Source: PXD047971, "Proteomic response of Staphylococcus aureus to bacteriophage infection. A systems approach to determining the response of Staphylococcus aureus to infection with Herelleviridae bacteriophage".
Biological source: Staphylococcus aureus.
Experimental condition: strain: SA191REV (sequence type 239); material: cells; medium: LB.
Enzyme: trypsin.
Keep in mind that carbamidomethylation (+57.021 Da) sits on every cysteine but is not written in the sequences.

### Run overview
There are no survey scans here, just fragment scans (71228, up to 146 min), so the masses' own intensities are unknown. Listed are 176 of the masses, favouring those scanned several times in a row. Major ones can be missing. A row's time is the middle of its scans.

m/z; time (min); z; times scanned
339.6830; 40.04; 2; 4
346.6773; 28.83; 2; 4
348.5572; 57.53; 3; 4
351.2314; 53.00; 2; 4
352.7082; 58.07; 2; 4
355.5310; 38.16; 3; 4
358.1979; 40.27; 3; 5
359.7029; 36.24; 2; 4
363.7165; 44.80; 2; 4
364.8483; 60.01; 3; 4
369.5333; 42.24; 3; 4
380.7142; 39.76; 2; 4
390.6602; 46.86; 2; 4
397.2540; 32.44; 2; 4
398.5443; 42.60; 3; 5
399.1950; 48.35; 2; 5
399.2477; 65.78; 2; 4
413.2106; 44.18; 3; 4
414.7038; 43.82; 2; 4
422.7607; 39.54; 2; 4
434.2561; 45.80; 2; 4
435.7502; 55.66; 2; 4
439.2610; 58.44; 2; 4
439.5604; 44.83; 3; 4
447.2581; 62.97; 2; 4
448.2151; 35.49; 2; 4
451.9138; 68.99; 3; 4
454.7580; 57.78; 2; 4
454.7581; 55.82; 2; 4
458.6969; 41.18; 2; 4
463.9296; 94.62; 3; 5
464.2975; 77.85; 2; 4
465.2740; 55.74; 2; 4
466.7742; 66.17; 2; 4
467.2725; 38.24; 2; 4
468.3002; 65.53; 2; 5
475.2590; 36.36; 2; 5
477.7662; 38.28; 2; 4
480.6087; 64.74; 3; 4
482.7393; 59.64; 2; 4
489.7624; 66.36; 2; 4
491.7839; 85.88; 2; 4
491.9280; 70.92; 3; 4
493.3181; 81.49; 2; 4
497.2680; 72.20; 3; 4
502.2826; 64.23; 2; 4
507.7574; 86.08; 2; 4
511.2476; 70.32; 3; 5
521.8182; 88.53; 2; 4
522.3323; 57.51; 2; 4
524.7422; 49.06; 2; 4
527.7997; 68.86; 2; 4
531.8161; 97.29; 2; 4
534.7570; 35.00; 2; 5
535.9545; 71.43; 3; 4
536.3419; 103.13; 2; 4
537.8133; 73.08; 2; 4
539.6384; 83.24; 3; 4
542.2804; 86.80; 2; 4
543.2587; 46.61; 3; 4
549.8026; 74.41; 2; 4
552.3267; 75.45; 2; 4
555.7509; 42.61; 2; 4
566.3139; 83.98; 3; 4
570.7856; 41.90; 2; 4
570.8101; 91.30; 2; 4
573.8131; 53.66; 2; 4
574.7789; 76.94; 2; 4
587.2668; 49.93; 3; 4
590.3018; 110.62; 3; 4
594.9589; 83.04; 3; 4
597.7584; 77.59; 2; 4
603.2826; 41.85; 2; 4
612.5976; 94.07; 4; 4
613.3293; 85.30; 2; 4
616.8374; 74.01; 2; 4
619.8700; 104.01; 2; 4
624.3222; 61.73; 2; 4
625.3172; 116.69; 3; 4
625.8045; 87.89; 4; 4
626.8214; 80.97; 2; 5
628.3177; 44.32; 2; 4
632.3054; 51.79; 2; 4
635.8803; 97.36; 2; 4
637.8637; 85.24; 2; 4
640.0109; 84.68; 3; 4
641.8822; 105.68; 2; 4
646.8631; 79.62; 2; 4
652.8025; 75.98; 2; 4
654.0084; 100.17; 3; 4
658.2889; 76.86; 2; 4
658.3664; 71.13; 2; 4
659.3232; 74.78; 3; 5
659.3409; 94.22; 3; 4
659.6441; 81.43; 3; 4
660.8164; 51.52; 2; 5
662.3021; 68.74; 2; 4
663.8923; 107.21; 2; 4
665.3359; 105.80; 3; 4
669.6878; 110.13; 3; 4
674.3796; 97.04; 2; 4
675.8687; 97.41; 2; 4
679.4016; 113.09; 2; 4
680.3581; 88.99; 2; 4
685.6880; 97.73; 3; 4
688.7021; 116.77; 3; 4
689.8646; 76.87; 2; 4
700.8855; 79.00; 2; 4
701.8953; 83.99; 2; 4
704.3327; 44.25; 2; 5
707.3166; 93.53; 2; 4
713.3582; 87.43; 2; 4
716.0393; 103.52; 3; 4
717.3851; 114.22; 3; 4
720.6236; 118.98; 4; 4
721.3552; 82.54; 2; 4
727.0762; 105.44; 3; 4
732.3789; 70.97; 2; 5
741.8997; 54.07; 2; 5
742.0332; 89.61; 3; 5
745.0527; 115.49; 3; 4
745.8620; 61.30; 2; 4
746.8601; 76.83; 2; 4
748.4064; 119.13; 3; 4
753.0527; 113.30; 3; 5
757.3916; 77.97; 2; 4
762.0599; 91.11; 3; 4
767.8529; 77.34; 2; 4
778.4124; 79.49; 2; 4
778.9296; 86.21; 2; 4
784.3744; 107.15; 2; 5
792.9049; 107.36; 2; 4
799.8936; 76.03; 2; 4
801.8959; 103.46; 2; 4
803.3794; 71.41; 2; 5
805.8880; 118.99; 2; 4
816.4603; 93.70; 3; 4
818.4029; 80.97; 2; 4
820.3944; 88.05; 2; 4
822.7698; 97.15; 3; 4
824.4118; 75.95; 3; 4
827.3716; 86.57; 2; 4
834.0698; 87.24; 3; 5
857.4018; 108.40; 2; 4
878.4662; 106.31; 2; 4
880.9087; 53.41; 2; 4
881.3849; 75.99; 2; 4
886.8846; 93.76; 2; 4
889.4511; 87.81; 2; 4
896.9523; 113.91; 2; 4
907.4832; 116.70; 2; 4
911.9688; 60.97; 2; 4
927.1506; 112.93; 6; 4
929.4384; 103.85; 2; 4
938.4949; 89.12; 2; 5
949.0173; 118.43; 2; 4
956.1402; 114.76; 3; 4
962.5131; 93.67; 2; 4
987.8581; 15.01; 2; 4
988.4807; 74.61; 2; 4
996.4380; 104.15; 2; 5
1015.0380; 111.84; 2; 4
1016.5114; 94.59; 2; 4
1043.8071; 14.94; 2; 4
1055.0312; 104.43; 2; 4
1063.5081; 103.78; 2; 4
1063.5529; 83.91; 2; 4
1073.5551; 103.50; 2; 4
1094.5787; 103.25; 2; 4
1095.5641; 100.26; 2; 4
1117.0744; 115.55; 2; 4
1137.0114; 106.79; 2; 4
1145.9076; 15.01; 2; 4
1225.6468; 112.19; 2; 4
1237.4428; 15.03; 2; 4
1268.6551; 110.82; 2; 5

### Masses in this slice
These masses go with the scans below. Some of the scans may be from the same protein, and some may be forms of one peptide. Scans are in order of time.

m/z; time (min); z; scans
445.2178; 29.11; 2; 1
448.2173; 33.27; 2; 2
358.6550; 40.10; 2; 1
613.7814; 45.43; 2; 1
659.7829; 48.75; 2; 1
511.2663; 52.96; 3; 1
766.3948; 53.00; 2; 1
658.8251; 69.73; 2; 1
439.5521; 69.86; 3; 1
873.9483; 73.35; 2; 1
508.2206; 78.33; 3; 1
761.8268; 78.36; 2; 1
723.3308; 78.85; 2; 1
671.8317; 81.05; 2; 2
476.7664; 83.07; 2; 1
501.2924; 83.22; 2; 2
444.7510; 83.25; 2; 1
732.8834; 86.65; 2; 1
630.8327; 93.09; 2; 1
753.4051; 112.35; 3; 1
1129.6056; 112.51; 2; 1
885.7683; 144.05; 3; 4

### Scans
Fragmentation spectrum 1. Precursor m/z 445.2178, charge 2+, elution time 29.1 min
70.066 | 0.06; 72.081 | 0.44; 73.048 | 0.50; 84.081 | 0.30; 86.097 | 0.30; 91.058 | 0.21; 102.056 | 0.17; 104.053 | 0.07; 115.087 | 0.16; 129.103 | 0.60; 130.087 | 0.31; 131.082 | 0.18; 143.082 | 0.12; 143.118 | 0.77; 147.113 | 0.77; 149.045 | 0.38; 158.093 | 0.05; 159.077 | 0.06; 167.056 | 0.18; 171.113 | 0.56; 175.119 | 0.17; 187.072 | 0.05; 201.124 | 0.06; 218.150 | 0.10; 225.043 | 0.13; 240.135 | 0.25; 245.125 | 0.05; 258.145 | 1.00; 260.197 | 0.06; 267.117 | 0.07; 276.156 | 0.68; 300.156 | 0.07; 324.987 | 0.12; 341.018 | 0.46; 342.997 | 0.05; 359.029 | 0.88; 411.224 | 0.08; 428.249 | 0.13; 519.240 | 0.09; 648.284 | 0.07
Likeliest peptide: AAVEGDEAK
Match probability: 0.99
Annotation:
147.113 → y1
218.150 → y2
519.240 → y5
648.284 → y6
143.082 → b2
129.103 → y1-H2O
130.087 → y1-NH3
201.124 → y2-NH3
115.087 → a2
72.081 → immonium V
84.081 → immonium K-NH3
102.056 → immonium E

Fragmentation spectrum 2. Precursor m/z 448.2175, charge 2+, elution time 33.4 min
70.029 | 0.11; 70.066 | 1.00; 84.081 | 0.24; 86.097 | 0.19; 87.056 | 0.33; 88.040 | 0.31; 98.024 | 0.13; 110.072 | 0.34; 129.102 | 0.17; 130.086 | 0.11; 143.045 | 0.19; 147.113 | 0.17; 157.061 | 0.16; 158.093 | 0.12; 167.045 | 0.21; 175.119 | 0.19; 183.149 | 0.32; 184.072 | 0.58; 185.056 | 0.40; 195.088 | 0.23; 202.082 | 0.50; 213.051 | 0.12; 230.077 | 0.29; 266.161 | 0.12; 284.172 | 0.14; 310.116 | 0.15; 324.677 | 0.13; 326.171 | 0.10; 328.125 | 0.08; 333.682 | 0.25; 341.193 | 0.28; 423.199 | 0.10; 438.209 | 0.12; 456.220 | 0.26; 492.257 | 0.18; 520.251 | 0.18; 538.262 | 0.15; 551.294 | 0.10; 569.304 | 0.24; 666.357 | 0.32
Likeliest peptide: NDPLDGHK
Match probability: 0.99
Annotation:
147.113 → y1
284.172 → y2
341.193 → y3
456.220 → y4
569.304 → y5
666.357 → y6
333.682 → y6²⁺
230.077 → b2
129.102 → y1-H2O
130.086 → y1-NH3
266.161 → y2-H2O
438.209 → y4-H2O
551.294 → y5-H2O
324.677 → y6-H2O²⁺
213.051 → b2-NH3
87.056 → a1
202.082 → a2
195.088 → int GH
310.116 → int DGH
326.171 → int DPL
423.199 → int LDGH
520.251 → int PLDGH
70.066 → immonium P
84.081 → immonium K-NH3
86.097 → immonium L/I
88.040 → immonium D
110.072 → immonium H

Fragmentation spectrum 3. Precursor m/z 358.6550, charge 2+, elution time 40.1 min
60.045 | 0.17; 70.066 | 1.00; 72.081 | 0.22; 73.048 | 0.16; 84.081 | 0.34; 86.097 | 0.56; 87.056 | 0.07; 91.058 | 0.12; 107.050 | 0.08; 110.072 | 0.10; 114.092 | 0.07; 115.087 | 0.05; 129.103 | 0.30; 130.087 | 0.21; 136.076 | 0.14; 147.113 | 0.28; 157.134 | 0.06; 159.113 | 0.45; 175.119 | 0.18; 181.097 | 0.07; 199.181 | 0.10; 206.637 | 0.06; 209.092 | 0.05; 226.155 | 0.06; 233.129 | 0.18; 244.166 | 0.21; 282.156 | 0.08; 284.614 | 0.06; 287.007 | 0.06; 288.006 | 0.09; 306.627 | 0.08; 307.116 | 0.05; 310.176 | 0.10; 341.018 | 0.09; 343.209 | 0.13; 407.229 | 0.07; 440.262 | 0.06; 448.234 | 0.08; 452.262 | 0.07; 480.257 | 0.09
Likeliest peptide: unidentified

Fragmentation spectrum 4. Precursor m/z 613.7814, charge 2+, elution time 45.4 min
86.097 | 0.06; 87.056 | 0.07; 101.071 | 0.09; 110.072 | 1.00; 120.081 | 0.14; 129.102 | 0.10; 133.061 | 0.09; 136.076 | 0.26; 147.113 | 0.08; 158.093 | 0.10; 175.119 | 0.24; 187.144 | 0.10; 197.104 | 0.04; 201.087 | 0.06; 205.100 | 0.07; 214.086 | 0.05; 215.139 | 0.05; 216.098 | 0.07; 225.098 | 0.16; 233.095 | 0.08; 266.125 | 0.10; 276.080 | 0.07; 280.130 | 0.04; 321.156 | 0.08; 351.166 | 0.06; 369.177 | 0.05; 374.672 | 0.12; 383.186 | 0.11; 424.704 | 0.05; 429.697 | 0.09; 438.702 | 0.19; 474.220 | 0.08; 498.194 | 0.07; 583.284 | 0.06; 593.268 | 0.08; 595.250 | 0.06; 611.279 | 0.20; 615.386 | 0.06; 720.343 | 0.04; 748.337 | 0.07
Likeliest peptide: HSSDALHQAFN
Match probability: 0.99
Annotation:
133.061 → y1
280.130 → y2
351.166 → y3
225.098 → b2
498.194 → b5
611.279 → b6
748.337 → b7
374.672 → b7²⁺
438.702 → b8²⁺
474.220 → b9²⁺
593.268 → b6-H2O
429.697 → b8-H2O²⁺
197.104 → a2
583.284 → a6
720.343 → a7
266.125 → int HQ
86.097 → immonium L/I
87.056 → immonium N
101.071 → immonium Q
110.072 → immonium H
120.081 → immonium F

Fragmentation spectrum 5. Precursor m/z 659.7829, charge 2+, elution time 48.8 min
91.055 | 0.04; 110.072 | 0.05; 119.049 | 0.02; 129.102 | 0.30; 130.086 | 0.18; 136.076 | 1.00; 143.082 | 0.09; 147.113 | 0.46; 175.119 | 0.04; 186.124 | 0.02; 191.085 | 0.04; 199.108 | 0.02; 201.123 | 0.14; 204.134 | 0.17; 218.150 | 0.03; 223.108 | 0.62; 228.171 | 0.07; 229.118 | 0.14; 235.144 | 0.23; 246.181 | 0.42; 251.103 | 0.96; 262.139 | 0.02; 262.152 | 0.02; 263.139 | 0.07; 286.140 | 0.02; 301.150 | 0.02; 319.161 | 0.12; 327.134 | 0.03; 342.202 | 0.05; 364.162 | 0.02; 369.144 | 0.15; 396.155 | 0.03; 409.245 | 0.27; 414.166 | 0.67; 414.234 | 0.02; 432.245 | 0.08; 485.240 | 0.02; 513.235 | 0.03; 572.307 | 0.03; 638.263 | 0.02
Likeliest peptide: SMPEHVNMMDK
Match probability: 0.90
Annotation:
147.113 → y1
262.139 → y2
638.263 → y5
129.102 → y1-H2O
130.086 → y1-NH3
191.085 → a2
110.072 → immonium H

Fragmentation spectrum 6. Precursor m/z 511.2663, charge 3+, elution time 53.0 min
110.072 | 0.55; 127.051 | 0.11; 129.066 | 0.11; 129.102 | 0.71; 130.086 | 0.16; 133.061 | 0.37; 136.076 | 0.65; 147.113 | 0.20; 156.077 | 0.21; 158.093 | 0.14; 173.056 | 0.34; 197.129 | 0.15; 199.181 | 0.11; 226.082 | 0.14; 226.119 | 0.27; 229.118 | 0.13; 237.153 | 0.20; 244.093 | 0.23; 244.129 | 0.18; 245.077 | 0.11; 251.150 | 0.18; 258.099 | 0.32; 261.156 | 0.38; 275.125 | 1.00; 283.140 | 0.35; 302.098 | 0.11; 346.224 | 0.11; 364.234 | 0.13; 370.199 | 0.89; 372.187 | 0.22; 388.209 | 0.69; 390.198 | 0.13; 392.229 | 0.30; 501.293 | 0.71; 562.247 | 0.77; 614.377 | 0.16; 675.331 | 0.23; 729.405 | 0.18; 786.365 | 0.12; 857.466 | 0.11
Likeliest peptide: HHIIIDQIGDENK
Match probability: 0.99
Annotation:
147.113 → y1
261.156 → y2
390.198 → y3
562.247 → y5
675.331 → y6
275.125 → b2
388.209 → b3
501.293 → b4
251.150 → b4²⁺
614.377 → b5
729.405 → b6
857.466 → b7
129.102 → y1-H2O
130.086 → y1-NH3
244.129 → y2-NH3
372.187 → y3-H2O
786.365 → y7-NH3
370.199 → b3-H2O
173.056 → int GD
229.118 → int ID
244.093 → int DQ
245.077 → int DE
302.098 → int GDE
364.234 → int HII
110.072 → immonium H

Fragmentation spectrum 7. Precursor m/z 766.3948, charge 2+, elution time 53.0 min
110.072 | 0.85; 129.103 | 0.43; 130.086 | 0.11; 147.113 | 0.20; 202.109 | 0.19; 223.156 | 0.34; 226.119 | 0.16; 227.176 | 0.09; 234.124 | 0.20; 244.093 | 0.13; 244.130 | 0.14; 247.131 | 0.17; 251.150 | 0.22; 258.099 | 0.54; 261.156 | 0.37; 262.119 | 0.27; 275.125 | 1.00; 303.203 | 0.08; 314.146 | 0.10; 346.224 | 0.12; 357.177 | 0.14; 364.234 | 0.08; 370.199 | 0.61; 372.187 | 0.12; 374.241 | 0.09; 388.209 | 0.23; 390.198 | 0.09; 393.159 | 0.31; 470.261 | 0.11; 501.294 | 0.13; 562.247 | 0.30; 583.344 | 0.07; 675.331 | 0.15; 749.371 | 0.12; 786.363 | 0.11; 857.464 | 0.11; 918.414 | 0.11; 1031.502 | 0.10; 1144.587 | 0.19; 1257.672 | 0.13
The same neutral mass as scan 6, in a different charge state and at about the same time. The peaks in common include that scan's b3, b4, b7, y1, y2, y3, y5 and y6.
Likeliest peptide: HHIIIDQIGDENK
Match probability: 0.99
Annotation:
147.113 → y1
261.156 → y2
390.198 → y3
562.247 → y5
675.331 → y6
918.414 → y8
1031.502 → y9
1144.587 → y10
1257.672 → y11
275.125 → b2
388.209 → b3
501.294 → b4
857.464 → b7
129.103 → y1-H2O
130.086 → y1-NH3
244.130 → y2-NH3
372.187 → y3-H2O
786.363 → y7-NH3
370.199 → b3-H2O
247.131 → a2
223.156 → int HI-CO
227.176 → int II
244.093 → int DQ
251.150 → int HI
357.177 → int IDQ
364.234 → int HII
470.261 → int IIDQ
110.072 → immonium H

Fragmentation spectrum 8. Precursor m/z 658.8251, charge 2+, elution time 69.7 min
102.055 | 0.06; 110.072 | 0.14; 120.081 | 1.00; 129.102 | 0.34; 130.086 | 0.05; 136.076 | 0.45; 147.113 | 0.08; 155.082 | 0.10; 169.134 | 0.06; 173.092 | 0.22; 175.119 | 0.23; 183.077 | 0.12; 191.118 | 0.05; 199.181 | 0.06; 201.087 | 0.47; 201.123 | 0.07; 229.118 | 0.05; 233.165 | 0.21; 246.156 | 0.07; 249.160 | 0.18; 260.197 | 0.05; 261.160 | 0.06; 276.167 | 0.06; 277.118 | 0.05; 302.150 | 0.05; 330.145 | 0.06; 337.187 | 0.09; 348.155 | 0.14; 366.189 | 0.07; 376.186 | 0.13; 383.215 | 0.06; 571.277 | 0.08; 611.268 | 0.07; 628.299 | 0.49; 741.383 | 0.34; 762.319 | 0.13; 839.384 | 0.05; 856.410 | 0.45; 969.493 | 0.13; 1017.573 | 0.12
Likeliest peptide: EAFIDIGGMHAR
Match probability: 0.99
Annotation:
175.119 → y1
246.156 → y2
383.215 → y3
571.277 → y5
628.299 → y6
741.383 → y7
856.410 → y8
969.493 → y9
201.087 → b2
348.155 → b3
366.189 → y3-NH3
611.268 → y6-NH3
839.384 → y8-NH3
183.077 → b2-H2O
330.145 → b3-H2O
102.055 → a1
173.092 → a2
201.123 → int ID-CO
229.118 → int ID
233.165 → int FI-CO
261.160 → int FI
376.186 → int FID
110.072 → immonium H
120.081 → immonium F

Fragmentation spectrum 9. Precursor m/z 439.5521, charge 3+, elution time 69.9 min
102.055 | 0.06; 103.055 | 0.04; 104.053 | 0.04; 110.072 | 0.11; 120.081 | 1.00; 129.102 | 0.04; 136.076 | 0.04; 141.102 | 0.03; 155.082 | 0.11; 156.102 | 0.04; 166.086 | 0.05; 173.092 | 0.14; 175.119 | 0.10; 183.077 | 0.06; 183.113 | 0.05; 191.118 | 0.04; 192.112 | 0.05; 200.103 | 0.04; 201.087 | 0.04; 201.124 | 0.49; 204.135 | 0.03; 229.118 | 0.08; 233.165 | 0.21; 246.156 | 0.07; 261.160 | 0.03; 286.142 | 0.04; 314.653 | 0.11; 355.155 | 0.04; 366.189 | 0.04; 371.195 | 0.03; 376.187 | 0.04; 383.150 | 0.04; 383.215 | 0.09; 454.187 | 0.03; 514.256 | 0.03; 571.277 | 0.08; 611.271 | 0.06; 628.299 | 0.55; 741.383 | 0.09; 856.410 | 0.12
The same neutral mass as scan 8, in a different charge state and at about the same time. Shared peaks include scan 8's b2, y1, y2, y3, y5, y6, y7 and y8.
Likeliest peptide: EAFIDIGGMHAR
Match probability: 0.99
Annotation:
175.119 → y1
246.156 → y2
383.215 → y3
192.112 → y3²⁺
514.256 → y4
571.277 → y5
286.142 → y5²⁺
628.299 → y6
314.653 → y6²⁺
741.383 → y7
371.195 → y7²⁺
856.410 → y8
201.087 → b2
366.189 → y3-NH3
611.271 → y6-NH3
183.077 → b2-H2O
102.055 → a1
173.092 → a2
201.124 → int ID-CO
229.118 → int ID
233.165 → int FI-CO
261.160 → int FI
376.187 → int FID
383.150 → int GGMH
104.053 → immonium M
110.072 → immonium H
120.081 → immonium F

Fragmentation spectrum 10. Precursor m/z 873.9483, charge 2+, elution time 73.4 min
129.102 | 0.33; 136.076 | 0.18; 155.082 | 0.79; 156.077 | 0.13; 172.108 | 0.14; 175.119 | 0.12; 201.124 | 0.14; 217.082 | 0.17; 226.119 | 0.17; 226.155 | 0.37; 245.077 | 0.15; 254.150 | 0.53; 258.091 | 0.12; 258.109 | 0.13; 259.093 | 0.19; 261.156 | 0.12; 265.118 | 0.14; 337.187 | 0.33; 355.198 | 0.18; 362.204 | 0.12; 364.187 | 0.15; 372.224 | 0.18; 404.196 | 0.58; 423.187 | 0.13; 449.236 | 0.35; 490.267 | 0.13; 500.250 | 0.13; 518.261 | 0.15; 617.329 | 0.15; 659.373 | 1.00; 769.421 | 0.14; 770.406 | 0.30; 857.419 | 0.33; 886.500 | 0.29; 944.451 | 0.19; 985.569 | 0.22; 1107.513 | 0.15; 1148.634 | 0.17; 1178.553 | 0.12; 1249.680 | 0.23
Likeliest peptide: DEPGVTYVVQPISTNK
Match probability: 0.99
Annotation:
261.156 → y2
362.204 → y3
449.236 → y4
659.373 → y6
886.500 → y8
985.569 → y9
1148.634 → y10
1249.680 → y11
245.077 → b2
129.102 → y1-H2O
769.421 → y7-H2O
770.406 → y7-NH3
217.082 → a2
254.150 → int PGV
355.198 → int PGVT
364.187 → int VTY
490.267 → int YVVQ
518.261 → int PGVTY
617.329 → int PGVTYV
136.076 → immonium Y

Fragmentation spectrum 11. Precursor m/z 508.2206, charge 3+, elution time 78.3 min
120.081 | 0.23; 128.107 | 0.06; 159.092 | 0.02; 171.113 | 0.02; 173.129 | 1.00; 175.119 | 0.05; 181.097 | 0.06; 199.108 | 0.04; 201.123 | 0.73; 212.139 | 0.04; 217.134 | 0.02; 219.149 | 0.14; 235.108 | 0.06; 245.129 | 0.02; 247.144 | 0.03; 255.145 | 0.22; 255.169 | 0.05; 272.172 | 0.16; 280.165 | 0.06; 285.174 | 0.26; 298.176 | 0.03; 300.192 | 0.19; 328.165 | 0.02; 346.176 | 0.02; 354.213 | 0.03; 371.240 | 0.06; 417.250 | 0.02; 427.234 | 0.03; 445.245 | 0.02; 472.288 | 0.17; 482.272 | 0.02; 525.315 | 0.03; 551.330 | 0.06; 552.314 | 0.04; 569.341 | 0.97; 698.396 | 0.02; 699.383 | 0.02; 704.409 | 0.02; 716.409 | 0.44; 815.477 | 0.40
Likeliest peptide: DFLMNHDEGMWK
Match probability: 0.60
Alternative assignments: none of these, probability 0.40
Annotation:
235.108 → a2
120.081 → immonium F
159.092 → immonium W
Likely also present: SIVFPTVPR (2+), giving y1 175.119, b2 201.123, y2 272.172, b3 300.192, y3 371.240, y4 472.288, y5 569.341, y6 716.409, y7 815.477

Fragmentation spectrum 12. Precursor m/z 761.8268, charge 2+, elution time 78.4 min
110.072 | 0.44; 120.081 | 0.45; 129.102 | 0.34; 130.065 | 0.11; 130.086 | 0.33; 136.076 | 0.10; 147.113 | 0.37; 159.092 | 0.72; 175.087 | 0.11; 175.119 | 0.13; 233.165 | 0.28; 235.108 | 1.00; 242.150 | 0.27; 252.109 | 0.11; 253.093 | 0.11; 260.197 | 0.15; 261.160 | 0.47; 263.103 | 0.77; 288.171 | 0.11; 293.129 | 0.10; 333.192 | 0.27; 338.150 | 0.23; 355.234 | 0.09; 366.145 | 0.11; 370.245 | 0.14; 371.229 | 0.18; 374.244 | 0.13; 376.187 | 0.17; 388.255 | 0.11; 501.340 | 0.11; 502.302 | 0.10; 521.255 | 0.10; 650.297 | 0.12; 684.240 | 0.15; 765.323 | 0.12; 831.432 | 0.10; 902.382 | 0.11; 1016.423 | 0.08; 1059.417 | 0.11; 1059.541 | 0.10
Likeliest peptide: DFLMNHDEGMWK
Match probability: 0.99
Annotation:
147.113 → y1
333.192 → y2
521.255 → y4
650.297 → y5
765.323 → y6
902.382 → y7
1016.423 → y8
263.103 → b2
376.187 → b3
1059.417 → b9
129.102 → y1-H2O
130.086 → y1-NH3
235.108 → a2
233.165 → int FL-CO
252.109 → int NH
253.093 → int HD
261.160 → int FL
110.072 → immonium H
120.081 → immonium F
159.092 → immonium W

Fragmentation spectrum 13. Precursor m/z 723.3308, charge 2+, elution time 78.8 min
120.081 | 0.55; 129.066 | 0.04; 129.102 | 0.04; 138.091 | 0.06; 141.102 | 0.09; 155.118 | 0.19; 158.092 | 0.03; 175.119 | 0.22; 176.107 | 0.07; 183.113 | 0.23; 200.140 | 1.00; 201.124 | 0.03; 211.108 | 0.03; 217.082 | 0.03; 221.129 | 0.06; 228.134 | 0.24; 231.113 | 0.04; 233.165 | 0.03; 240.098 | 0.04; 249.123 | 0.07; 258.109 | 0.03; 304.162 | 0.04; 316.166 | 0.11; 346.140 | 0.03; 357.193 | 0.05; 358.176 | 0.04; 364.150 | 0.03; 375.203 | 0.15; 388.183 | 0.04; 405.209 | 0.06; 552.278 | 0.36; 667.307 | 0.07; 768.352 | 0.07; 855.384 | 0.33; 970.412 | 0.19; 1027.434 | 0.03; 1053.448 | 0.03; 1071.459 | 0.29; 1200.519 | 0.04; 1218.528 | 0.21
Likeliest peptide: NLFTDSTDFTER
Match probability: 0.99
Annotation:
175.119 → y1
304.162 → y2
405.209 → y3
552.278 → y4
667.307 → y5
768.352 → y6
855.384 → y7
970.412 → y8
1071.459 → y9
1218.528 → y10
228.134 → b2
375.203 → b3
158.092 → y1-NH3
388.183 → y3-NH3
1053.448 → y9-H2O
1200.519 → y10-H2O
211.108 → b2-NH3
357.193 → b3-H2O
358.176 → b3-NH3
200.140 → a2
217.082 → int TD
221.129 → int FT-CO
231.113 → int FT-H2O
249.123 → int FT
346.140 → int FTD-H2O
364.150 → int FTD
120.081 → immonium F

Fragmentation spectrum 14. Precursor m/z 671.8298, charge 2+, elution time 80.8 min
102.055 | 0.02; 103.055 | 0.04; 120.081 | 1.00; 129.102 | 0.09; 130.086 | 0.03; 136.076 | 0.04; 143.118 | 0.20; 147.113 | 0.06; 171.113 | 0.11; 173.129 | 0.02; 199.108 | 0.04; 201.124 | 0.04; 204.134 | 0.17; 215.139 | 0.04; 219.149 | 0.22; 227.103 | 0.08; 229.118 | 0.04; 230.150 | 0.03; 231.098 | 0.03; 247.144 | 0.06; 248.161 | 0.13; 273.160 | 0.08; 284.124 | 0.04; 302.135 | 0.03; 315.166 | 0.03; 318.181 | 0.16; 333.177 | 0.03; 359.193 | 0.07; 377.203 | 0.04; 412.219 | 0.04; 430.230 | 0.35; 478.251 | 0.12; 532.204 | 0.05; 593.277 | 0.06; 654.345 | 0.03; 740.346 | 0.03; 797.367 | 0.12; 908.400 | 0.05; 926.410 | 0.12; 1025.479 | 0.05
Likeliest peptide: GLFVEGFDTETK
Match probability: 0.99
Annotation:
147.113 → y1
248.161 → y2
377.203 → y3
478.251 → y4
593.277 → y5
740.346 → y6
797.367 → y7
926.410 → y8
1025.479 → y9
171.113 → b2
318.181 → b3
129.102 → y1-H2O
130.086 → y1-NH3
230.150 → y2-H2O
359.193 → y3-H2O
908.400 → y8-H2O
143.118 → a2
201.124 → int VE-CO
219.149 → int FV-CO
229.118 → int VE
231.098 → int TE
247.144 → int FV
102.055 → immonium E
120.081 → immonium F

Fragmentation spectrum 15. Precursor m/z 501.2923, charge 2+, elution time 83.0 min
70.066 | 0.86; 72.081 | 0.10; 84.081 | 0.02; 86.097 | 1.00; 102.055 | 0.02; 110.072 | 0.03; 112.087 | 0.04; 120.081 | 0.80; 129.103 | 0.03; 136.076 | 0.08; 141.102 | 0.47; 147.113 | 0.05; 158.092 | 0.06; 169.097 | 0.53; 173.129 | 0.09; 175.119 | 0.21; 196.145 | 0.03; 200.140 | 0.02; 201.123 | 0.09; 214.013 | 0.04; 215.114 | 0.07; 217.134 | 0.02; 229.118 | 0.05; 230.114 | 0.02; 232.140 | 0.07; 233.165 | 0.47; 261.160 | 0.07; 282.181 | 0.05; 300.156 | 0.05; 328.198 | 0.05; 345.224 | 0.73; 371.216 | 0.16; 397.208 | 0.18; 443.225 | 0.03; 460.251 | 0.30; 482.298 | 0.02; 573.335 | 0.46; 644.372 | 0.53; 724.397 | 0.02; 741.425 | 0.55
Likeliest peptide: IFPAIDIGR
Match probability: 0.99
Annotation:
175.119 → y1
232.140 → y2
345.224 → y3
460.251 → y4
573.335 → y5
644.372 → y6
741.425 → y7
371.216 → y7²⁺
261.160 → b2
158.092 → y1-NH3
215.114 → y2-NH3
328.198 → y3-NH3
443.225 → y4-NH3
724.397 → y7-NH3
233.165 → a2
141.102 → int PA-CO
169.097 → int PA
201.123 → int ID-CO
229.118 → int ID
282.181 → int PAI
300.156 → int AID
397.208 → int PAID
70.066 → immonium P
86.097 → immonium L/I
112.087 → immonium R-NH3
120.081 → immonium F

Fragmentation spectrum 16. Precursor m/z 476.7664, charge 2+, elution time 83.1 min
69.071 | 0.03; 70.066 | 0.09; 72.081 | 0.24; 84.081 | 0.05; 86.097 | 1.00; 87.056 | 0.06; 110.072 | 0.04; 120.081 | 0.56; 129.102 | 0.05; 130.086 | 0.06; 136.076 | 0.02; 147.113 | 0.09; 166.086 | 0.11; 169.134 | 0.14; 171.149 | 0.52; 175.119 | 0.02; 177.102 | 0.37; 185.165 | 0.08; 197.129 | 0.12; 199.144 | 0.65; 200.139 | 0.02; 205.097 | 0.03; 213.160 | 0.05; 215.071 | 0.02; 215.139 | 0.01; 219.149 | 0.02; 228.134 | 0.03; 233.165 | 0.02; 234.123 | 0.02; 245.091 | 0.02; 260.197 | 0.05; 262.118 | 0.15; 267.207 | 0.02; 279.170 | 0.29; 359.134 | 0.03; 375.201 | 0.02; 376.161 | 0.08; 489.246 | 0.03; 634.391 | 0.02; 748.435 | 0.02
Likeliest peptide: GFNFNIIK
Match probability: 0.99
Annotation:
147.113 → y1
260.197 → y2
634.391 → y5
748.435 → y6
205.097 → b2
129.102 → y1-H2O
130.086 → y1-NH3
177.102 → a2
200.139 → int NI-CO
228.134 → int NI
234.123 → int FN-CO
262.118 → int FN
375.201 → int FNI
376.161 → int NFN
489.246 → int NFNI
84.081 → immonium K-NH3
86.097 → immonium L/I
87.056 → immonium N
120.081 → immonium F

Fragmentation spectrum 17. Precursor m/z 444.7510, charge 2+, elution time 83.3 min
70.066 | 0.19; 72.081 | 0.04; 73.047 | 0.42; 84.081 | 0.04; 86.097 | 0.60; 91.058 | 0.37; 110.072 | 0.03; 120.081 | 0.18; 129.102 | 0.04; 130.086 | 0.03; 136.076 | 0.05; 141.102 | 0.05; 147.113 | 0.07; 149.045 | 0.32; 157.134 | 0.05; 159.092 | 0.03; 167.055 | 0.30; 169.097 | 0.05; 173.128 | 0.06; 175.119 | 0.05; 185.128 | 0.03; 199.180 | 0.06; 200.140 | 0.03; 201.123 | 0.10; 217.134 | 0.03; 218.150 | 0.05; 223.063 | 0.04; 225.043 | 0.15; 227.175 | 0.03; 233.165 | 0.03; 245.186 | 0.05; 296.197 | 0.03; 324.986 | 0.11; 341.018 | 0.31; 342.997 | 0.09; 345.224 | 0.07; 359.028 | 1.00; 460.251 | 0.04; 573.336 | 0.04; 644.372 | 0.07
Relative to scan 15, this peptide measures about 113.08 Da lighter. The peaks in common include scan 15's y1, y3, y4, y5 and y6.
Likeliest peptide: FPAIDIGR
Match probability: 0.85
Alternative assignments: none of these, probability 0.15
Annotation:
175.119 → y1
345.224 → y3
460.251 → y4
573.336 → y5
644.372 → y6
217.134 → a2
70.066 → immonium P
86.097 → immonium L/I
120.081 → immonium F

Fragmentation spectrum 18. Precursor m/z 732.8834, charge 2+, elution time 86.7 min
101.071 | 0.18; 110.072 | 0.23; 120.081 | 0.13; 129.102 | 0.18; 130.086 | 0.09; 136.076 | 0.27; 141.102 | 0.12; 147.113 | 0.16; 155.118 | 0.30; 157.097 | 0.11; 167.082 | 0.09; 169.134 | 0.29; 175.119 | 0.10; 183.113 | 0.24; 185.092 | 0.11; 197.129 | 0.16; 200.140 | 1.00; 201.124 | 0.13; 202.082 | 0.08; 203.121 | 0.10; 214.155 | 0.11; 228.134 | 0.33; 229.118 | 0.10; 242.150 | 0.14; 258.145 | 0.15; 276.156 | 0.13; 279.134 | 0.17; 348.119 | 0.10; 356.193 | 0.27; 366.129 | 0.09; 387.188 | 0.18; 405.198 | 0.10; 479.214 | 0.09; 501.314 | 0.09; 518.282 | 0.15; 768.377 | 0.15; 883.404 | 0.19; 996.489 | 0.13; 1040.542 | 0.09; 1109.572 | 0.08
Likeliest peptide: NIQLIDSYLEEK
Match probability: 0.99
Annotation:
147.113 → y1
276.156 → y2
405.198 → y3
518.282 → y4
768.377 → y6
883.404 → y7
996.489 → y8
1109.572 → y9
228.134 → b2
356.193 → b3
129.102 → y1-H2O
130.086 → y1-NH3
258.145 → y2-H2O
387.188 → y3-H2O
200.140 → a2
201.124 → int ID-CO
214.155 → int IQ-CO
229.118 → int ID
242.150 → int IQ
348.119 → int DSY-H2O
366.129 → int DSY
479.214 → int IDSY
101.071 → immonium Q
136.076 → immonium Y

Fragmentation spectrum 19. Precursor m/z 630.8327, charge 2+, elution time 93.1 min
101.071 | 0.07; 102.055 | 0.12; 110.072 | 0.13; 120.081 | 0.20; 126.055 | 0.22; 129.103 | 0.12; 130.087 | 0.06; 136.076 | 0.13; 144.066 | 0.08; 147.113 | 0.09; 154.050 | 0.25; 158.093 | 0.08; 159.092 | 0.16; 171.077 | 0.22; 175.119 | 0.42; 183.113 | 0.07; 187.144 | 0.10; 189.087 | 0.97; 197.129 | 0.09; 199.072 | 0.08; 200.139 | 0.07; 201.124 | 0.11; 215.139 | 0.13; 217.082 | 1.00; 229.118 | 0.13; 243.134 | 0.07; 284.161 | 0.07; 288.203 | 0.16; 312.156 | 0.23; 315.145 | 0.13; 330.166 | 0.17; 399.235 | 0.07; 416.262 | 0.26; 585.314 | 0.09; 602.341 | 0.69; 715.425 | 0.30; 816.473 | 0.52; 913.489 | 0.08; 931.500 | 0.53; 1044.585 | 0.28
Likeliest peptide: SELDTLWQLR
Match probability: 0.99
Annotation:
175.119 → y1
288.203 → y2
416.262 → y3
602.341 → y4
715.425 → y5
816.473 → y6
931.500 → y7
1044.585 → y8
217.082 → b2
330.166 → b3
158.093 → y1-NH3
399.235 → y3-NH3
585.314 → y4-NH3
913.489 → y7-H2O
199.072 → b2-H2O
312.156 → b3-H2O
189.087 → a2
187.144 → int TL-CO
197.129 → int TL-H2O
201.124 → int LD-CO
215.139 → int TL
229.118 → int LD
243.134 → int EL
315.145 → int WQ
101.071 → immonium Q
102.055 → immonium E
159.092 → immonium W

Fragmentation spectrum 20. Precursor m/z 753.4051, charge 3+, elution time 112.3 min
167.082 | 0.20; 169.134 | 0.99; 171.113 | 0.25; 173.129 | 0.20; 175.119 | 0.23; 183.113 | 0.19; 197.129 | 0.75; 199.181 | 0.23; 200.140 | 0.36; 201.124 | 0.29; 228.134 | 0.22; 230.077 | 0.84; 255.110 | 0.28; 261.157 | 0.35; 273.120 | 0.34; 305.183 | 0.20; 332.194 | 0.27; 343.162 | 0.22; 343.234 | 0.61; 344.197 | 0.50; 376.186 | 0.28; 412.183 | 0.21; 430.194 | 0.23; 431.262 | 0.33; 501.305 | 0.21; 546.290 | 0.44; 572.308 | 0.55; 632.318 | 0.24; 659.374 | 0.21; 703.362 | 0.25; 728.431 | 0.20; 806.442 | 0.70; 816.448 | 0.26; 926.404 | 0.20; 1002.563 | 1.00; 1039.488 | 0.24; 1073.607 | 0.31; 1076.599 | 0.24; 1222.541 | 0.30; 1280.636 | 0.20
Likeliest peptide: GTNIGSISLDNIAPVFIDVANK
Match probability: 0.90
Annotation:
261.157 → y2
332.194 → y3
431.262 → y4
546.290 → y5
659.374 → y6
806.442 → y7
1002.563 → y9
1073.607 → y10
273.120 → b3
255.110 → b3-H2O
343.162 → int LDN
344.197 → int PVF
376.186 → int FID
430.194 → int SLDN
572.308 → int PVFID

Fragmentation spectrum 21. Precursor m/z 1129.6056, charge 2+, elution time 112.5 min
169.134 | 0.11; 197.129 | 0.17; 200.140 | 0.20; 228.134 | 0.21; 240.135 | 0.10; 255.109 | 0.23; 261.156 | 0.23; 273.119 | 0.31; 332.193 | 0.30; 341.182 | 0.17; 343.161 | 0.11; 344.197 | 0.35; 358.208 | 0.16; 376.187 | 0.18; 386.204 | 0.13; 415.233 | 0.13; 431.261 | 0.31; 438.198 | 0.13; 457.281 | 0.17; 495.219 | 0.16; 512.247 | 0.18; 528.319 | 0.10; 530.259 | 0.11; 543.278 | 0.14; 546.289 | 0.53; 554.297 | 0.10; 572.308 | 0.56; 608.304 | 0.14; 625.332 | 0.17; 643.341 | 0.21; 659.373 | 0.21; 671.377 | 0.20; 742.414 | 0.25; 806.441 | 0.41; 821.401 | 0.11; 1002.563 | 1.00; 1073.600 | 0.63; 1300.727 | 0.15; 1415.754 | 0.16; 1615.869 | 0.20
The same neutral mass as scan 20, at another charge and at about the same time. Recurring here: that scan's y2, y3, y4, y5, y6, y7, y9 and y10.
Likeliest peptide: GTNIGSISLDNIAPVFIDVANK
Match probability: 0.99
Annotation:
261.156 → y2
332.193 → y3
431.261 → y4
546.289 → y5
659.373 → y6
806.441 → y7
1002.563 → y9
1073.600 → y10
1300.727 → y12
1415.754 → y13
1615.869 → y15
273.119 → b3
386.204 → b4
530.259 → b6
643.341 → b7
255.109 → b3-H2O
512.247 → b6-H2O
625.332 → b7-H2O
358.208 → a4
169.134 → int PV-CO
197.129 → int PV
200.140 → int NI-CO
228.134 → int NI
343.161 → int LDN
344.197 → int PVF
376.187 → int FID
415.233 → int APVF
457.281 → int PVFI
572.308 → int PVFID
671.377 → int PVFIDV

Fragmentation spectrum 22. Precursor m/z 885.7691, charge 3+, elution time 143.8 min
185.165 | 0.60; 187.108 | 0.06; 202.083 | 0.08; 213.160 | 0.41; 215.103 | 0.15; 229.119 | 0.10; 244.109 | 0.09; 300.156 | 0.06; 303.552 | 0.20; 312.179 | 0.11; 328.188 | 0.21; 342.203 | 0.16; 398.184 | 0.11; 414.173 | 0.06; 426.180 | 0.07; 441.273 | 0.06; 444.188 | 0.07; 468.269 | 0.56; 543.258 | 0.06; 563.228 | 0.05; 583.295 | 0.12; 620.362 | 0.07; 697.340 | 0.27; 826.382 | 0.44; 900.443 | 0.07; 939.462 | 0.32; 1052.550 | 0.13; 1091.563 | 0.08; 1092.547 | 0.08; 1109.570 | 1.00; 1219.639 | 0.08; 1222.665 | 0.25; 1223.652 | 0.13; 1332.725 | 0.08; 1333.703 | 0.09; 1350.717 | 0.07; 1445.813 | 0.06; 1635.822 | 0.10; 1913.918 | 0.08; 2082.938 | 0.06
Likeliest peptide: not identified

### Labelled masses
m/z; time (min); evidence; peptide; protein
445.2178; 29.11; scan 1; AAVEGDEAK; YwhD family protein (A0A133Q5C7)
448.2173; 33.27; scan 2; NDPLDGHK; YwhD family protein (A0A133Q5C7)
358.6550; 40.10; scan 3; unassigned; -
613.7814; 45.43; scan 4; HSSDALHQAFN; YwhD family protein (A0A133Q5C7)
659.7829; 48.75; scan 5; SMPEHVNMMDK; YwhD family protein (A0A133Q5C7)
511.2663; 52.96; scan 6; HHIIIDQIGDENK; YwhD family protein (A0A133Q5C7)
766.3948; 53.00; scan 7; HHIIIDQIGDENK; YwhD family protein (A0A133Q5C7)
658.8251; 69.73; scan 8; EAFIDIGGMHAR; YwhD family protein (A0A133Q5C7)
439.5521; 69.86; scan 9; EAFIDIGGMHAR; YwhD family protein (A0A133Q5C7)
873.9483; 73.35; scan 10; DEPGVTYVVQPISTNK; DUF3139 domain-containing protein (A0AAE8PA00)
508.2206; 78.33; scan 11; DFLMNHDEGMWK (uncertain); YwhD family protein (A0A133Q5C7), if the peptide is right
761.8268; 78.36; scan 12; DFLMNHDEGMWK; YwhD family protein (A0A133Q5C7)
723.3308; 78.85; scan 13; NLFTDSTDFTER; Transcription termination factor Rho (A0A133PU93)
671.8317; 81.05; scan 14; GLFVEGFDTETK; DUF3139 domain-containing protein (A0AAE8PA00)
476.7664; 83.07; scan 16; GFNFNIIK; YwhD family protein (A0A133Q5C7)
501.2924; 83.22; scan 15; IFPAIDIGR; Transcription termination factor Rho (A0A133PU93)
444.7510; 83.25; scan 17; FPAIDIGR; Transcription termination factor Rho (A0A133PU93)
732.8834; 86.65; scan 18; NIQLIDSYLEEK; DUF3139 domain-containing protein (A0AAE8PA00)
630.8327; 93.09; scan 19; SELDTLWQLR; Transcription termination factor Rho (A0A133PU93)
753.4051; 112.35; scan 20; GTNIGSISLDNIAPVFIDVANK; YwhD family protein (A0A133Q5C7)
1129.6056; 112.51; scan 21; GTNIGSISLDNIAPVFIDVANK; YwhD family protein (A0A133Q5C7)
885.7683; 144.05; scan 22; unassigned; -

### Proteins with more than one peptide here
- Scans 1, 2, 4, 5, 6, 7, 8, 9, 12, 16, 20 and 21: 9 peptides of YwhD family protein (CNH36_03385, A0A133Q5C7). These scans cover residues 11-60, 74-82, 120-130, 134-146 and 151-173 of its 173 residues. Scan 11 may belong here too.
- Scans 10, 14 and 18: 3 peptides of DUF3139 domain-containing protein (E1948_02315, A0AAE8PA00). These scans cover residues 36-47 and 75-102 of its 121 residues.
- Scans 13, 15, 17 and 19: 4 peptides of Transcription termination factor Rho (rho_1, A0A133PU93). These scans cover residues 368-376 and 389-410 of its 443 residues.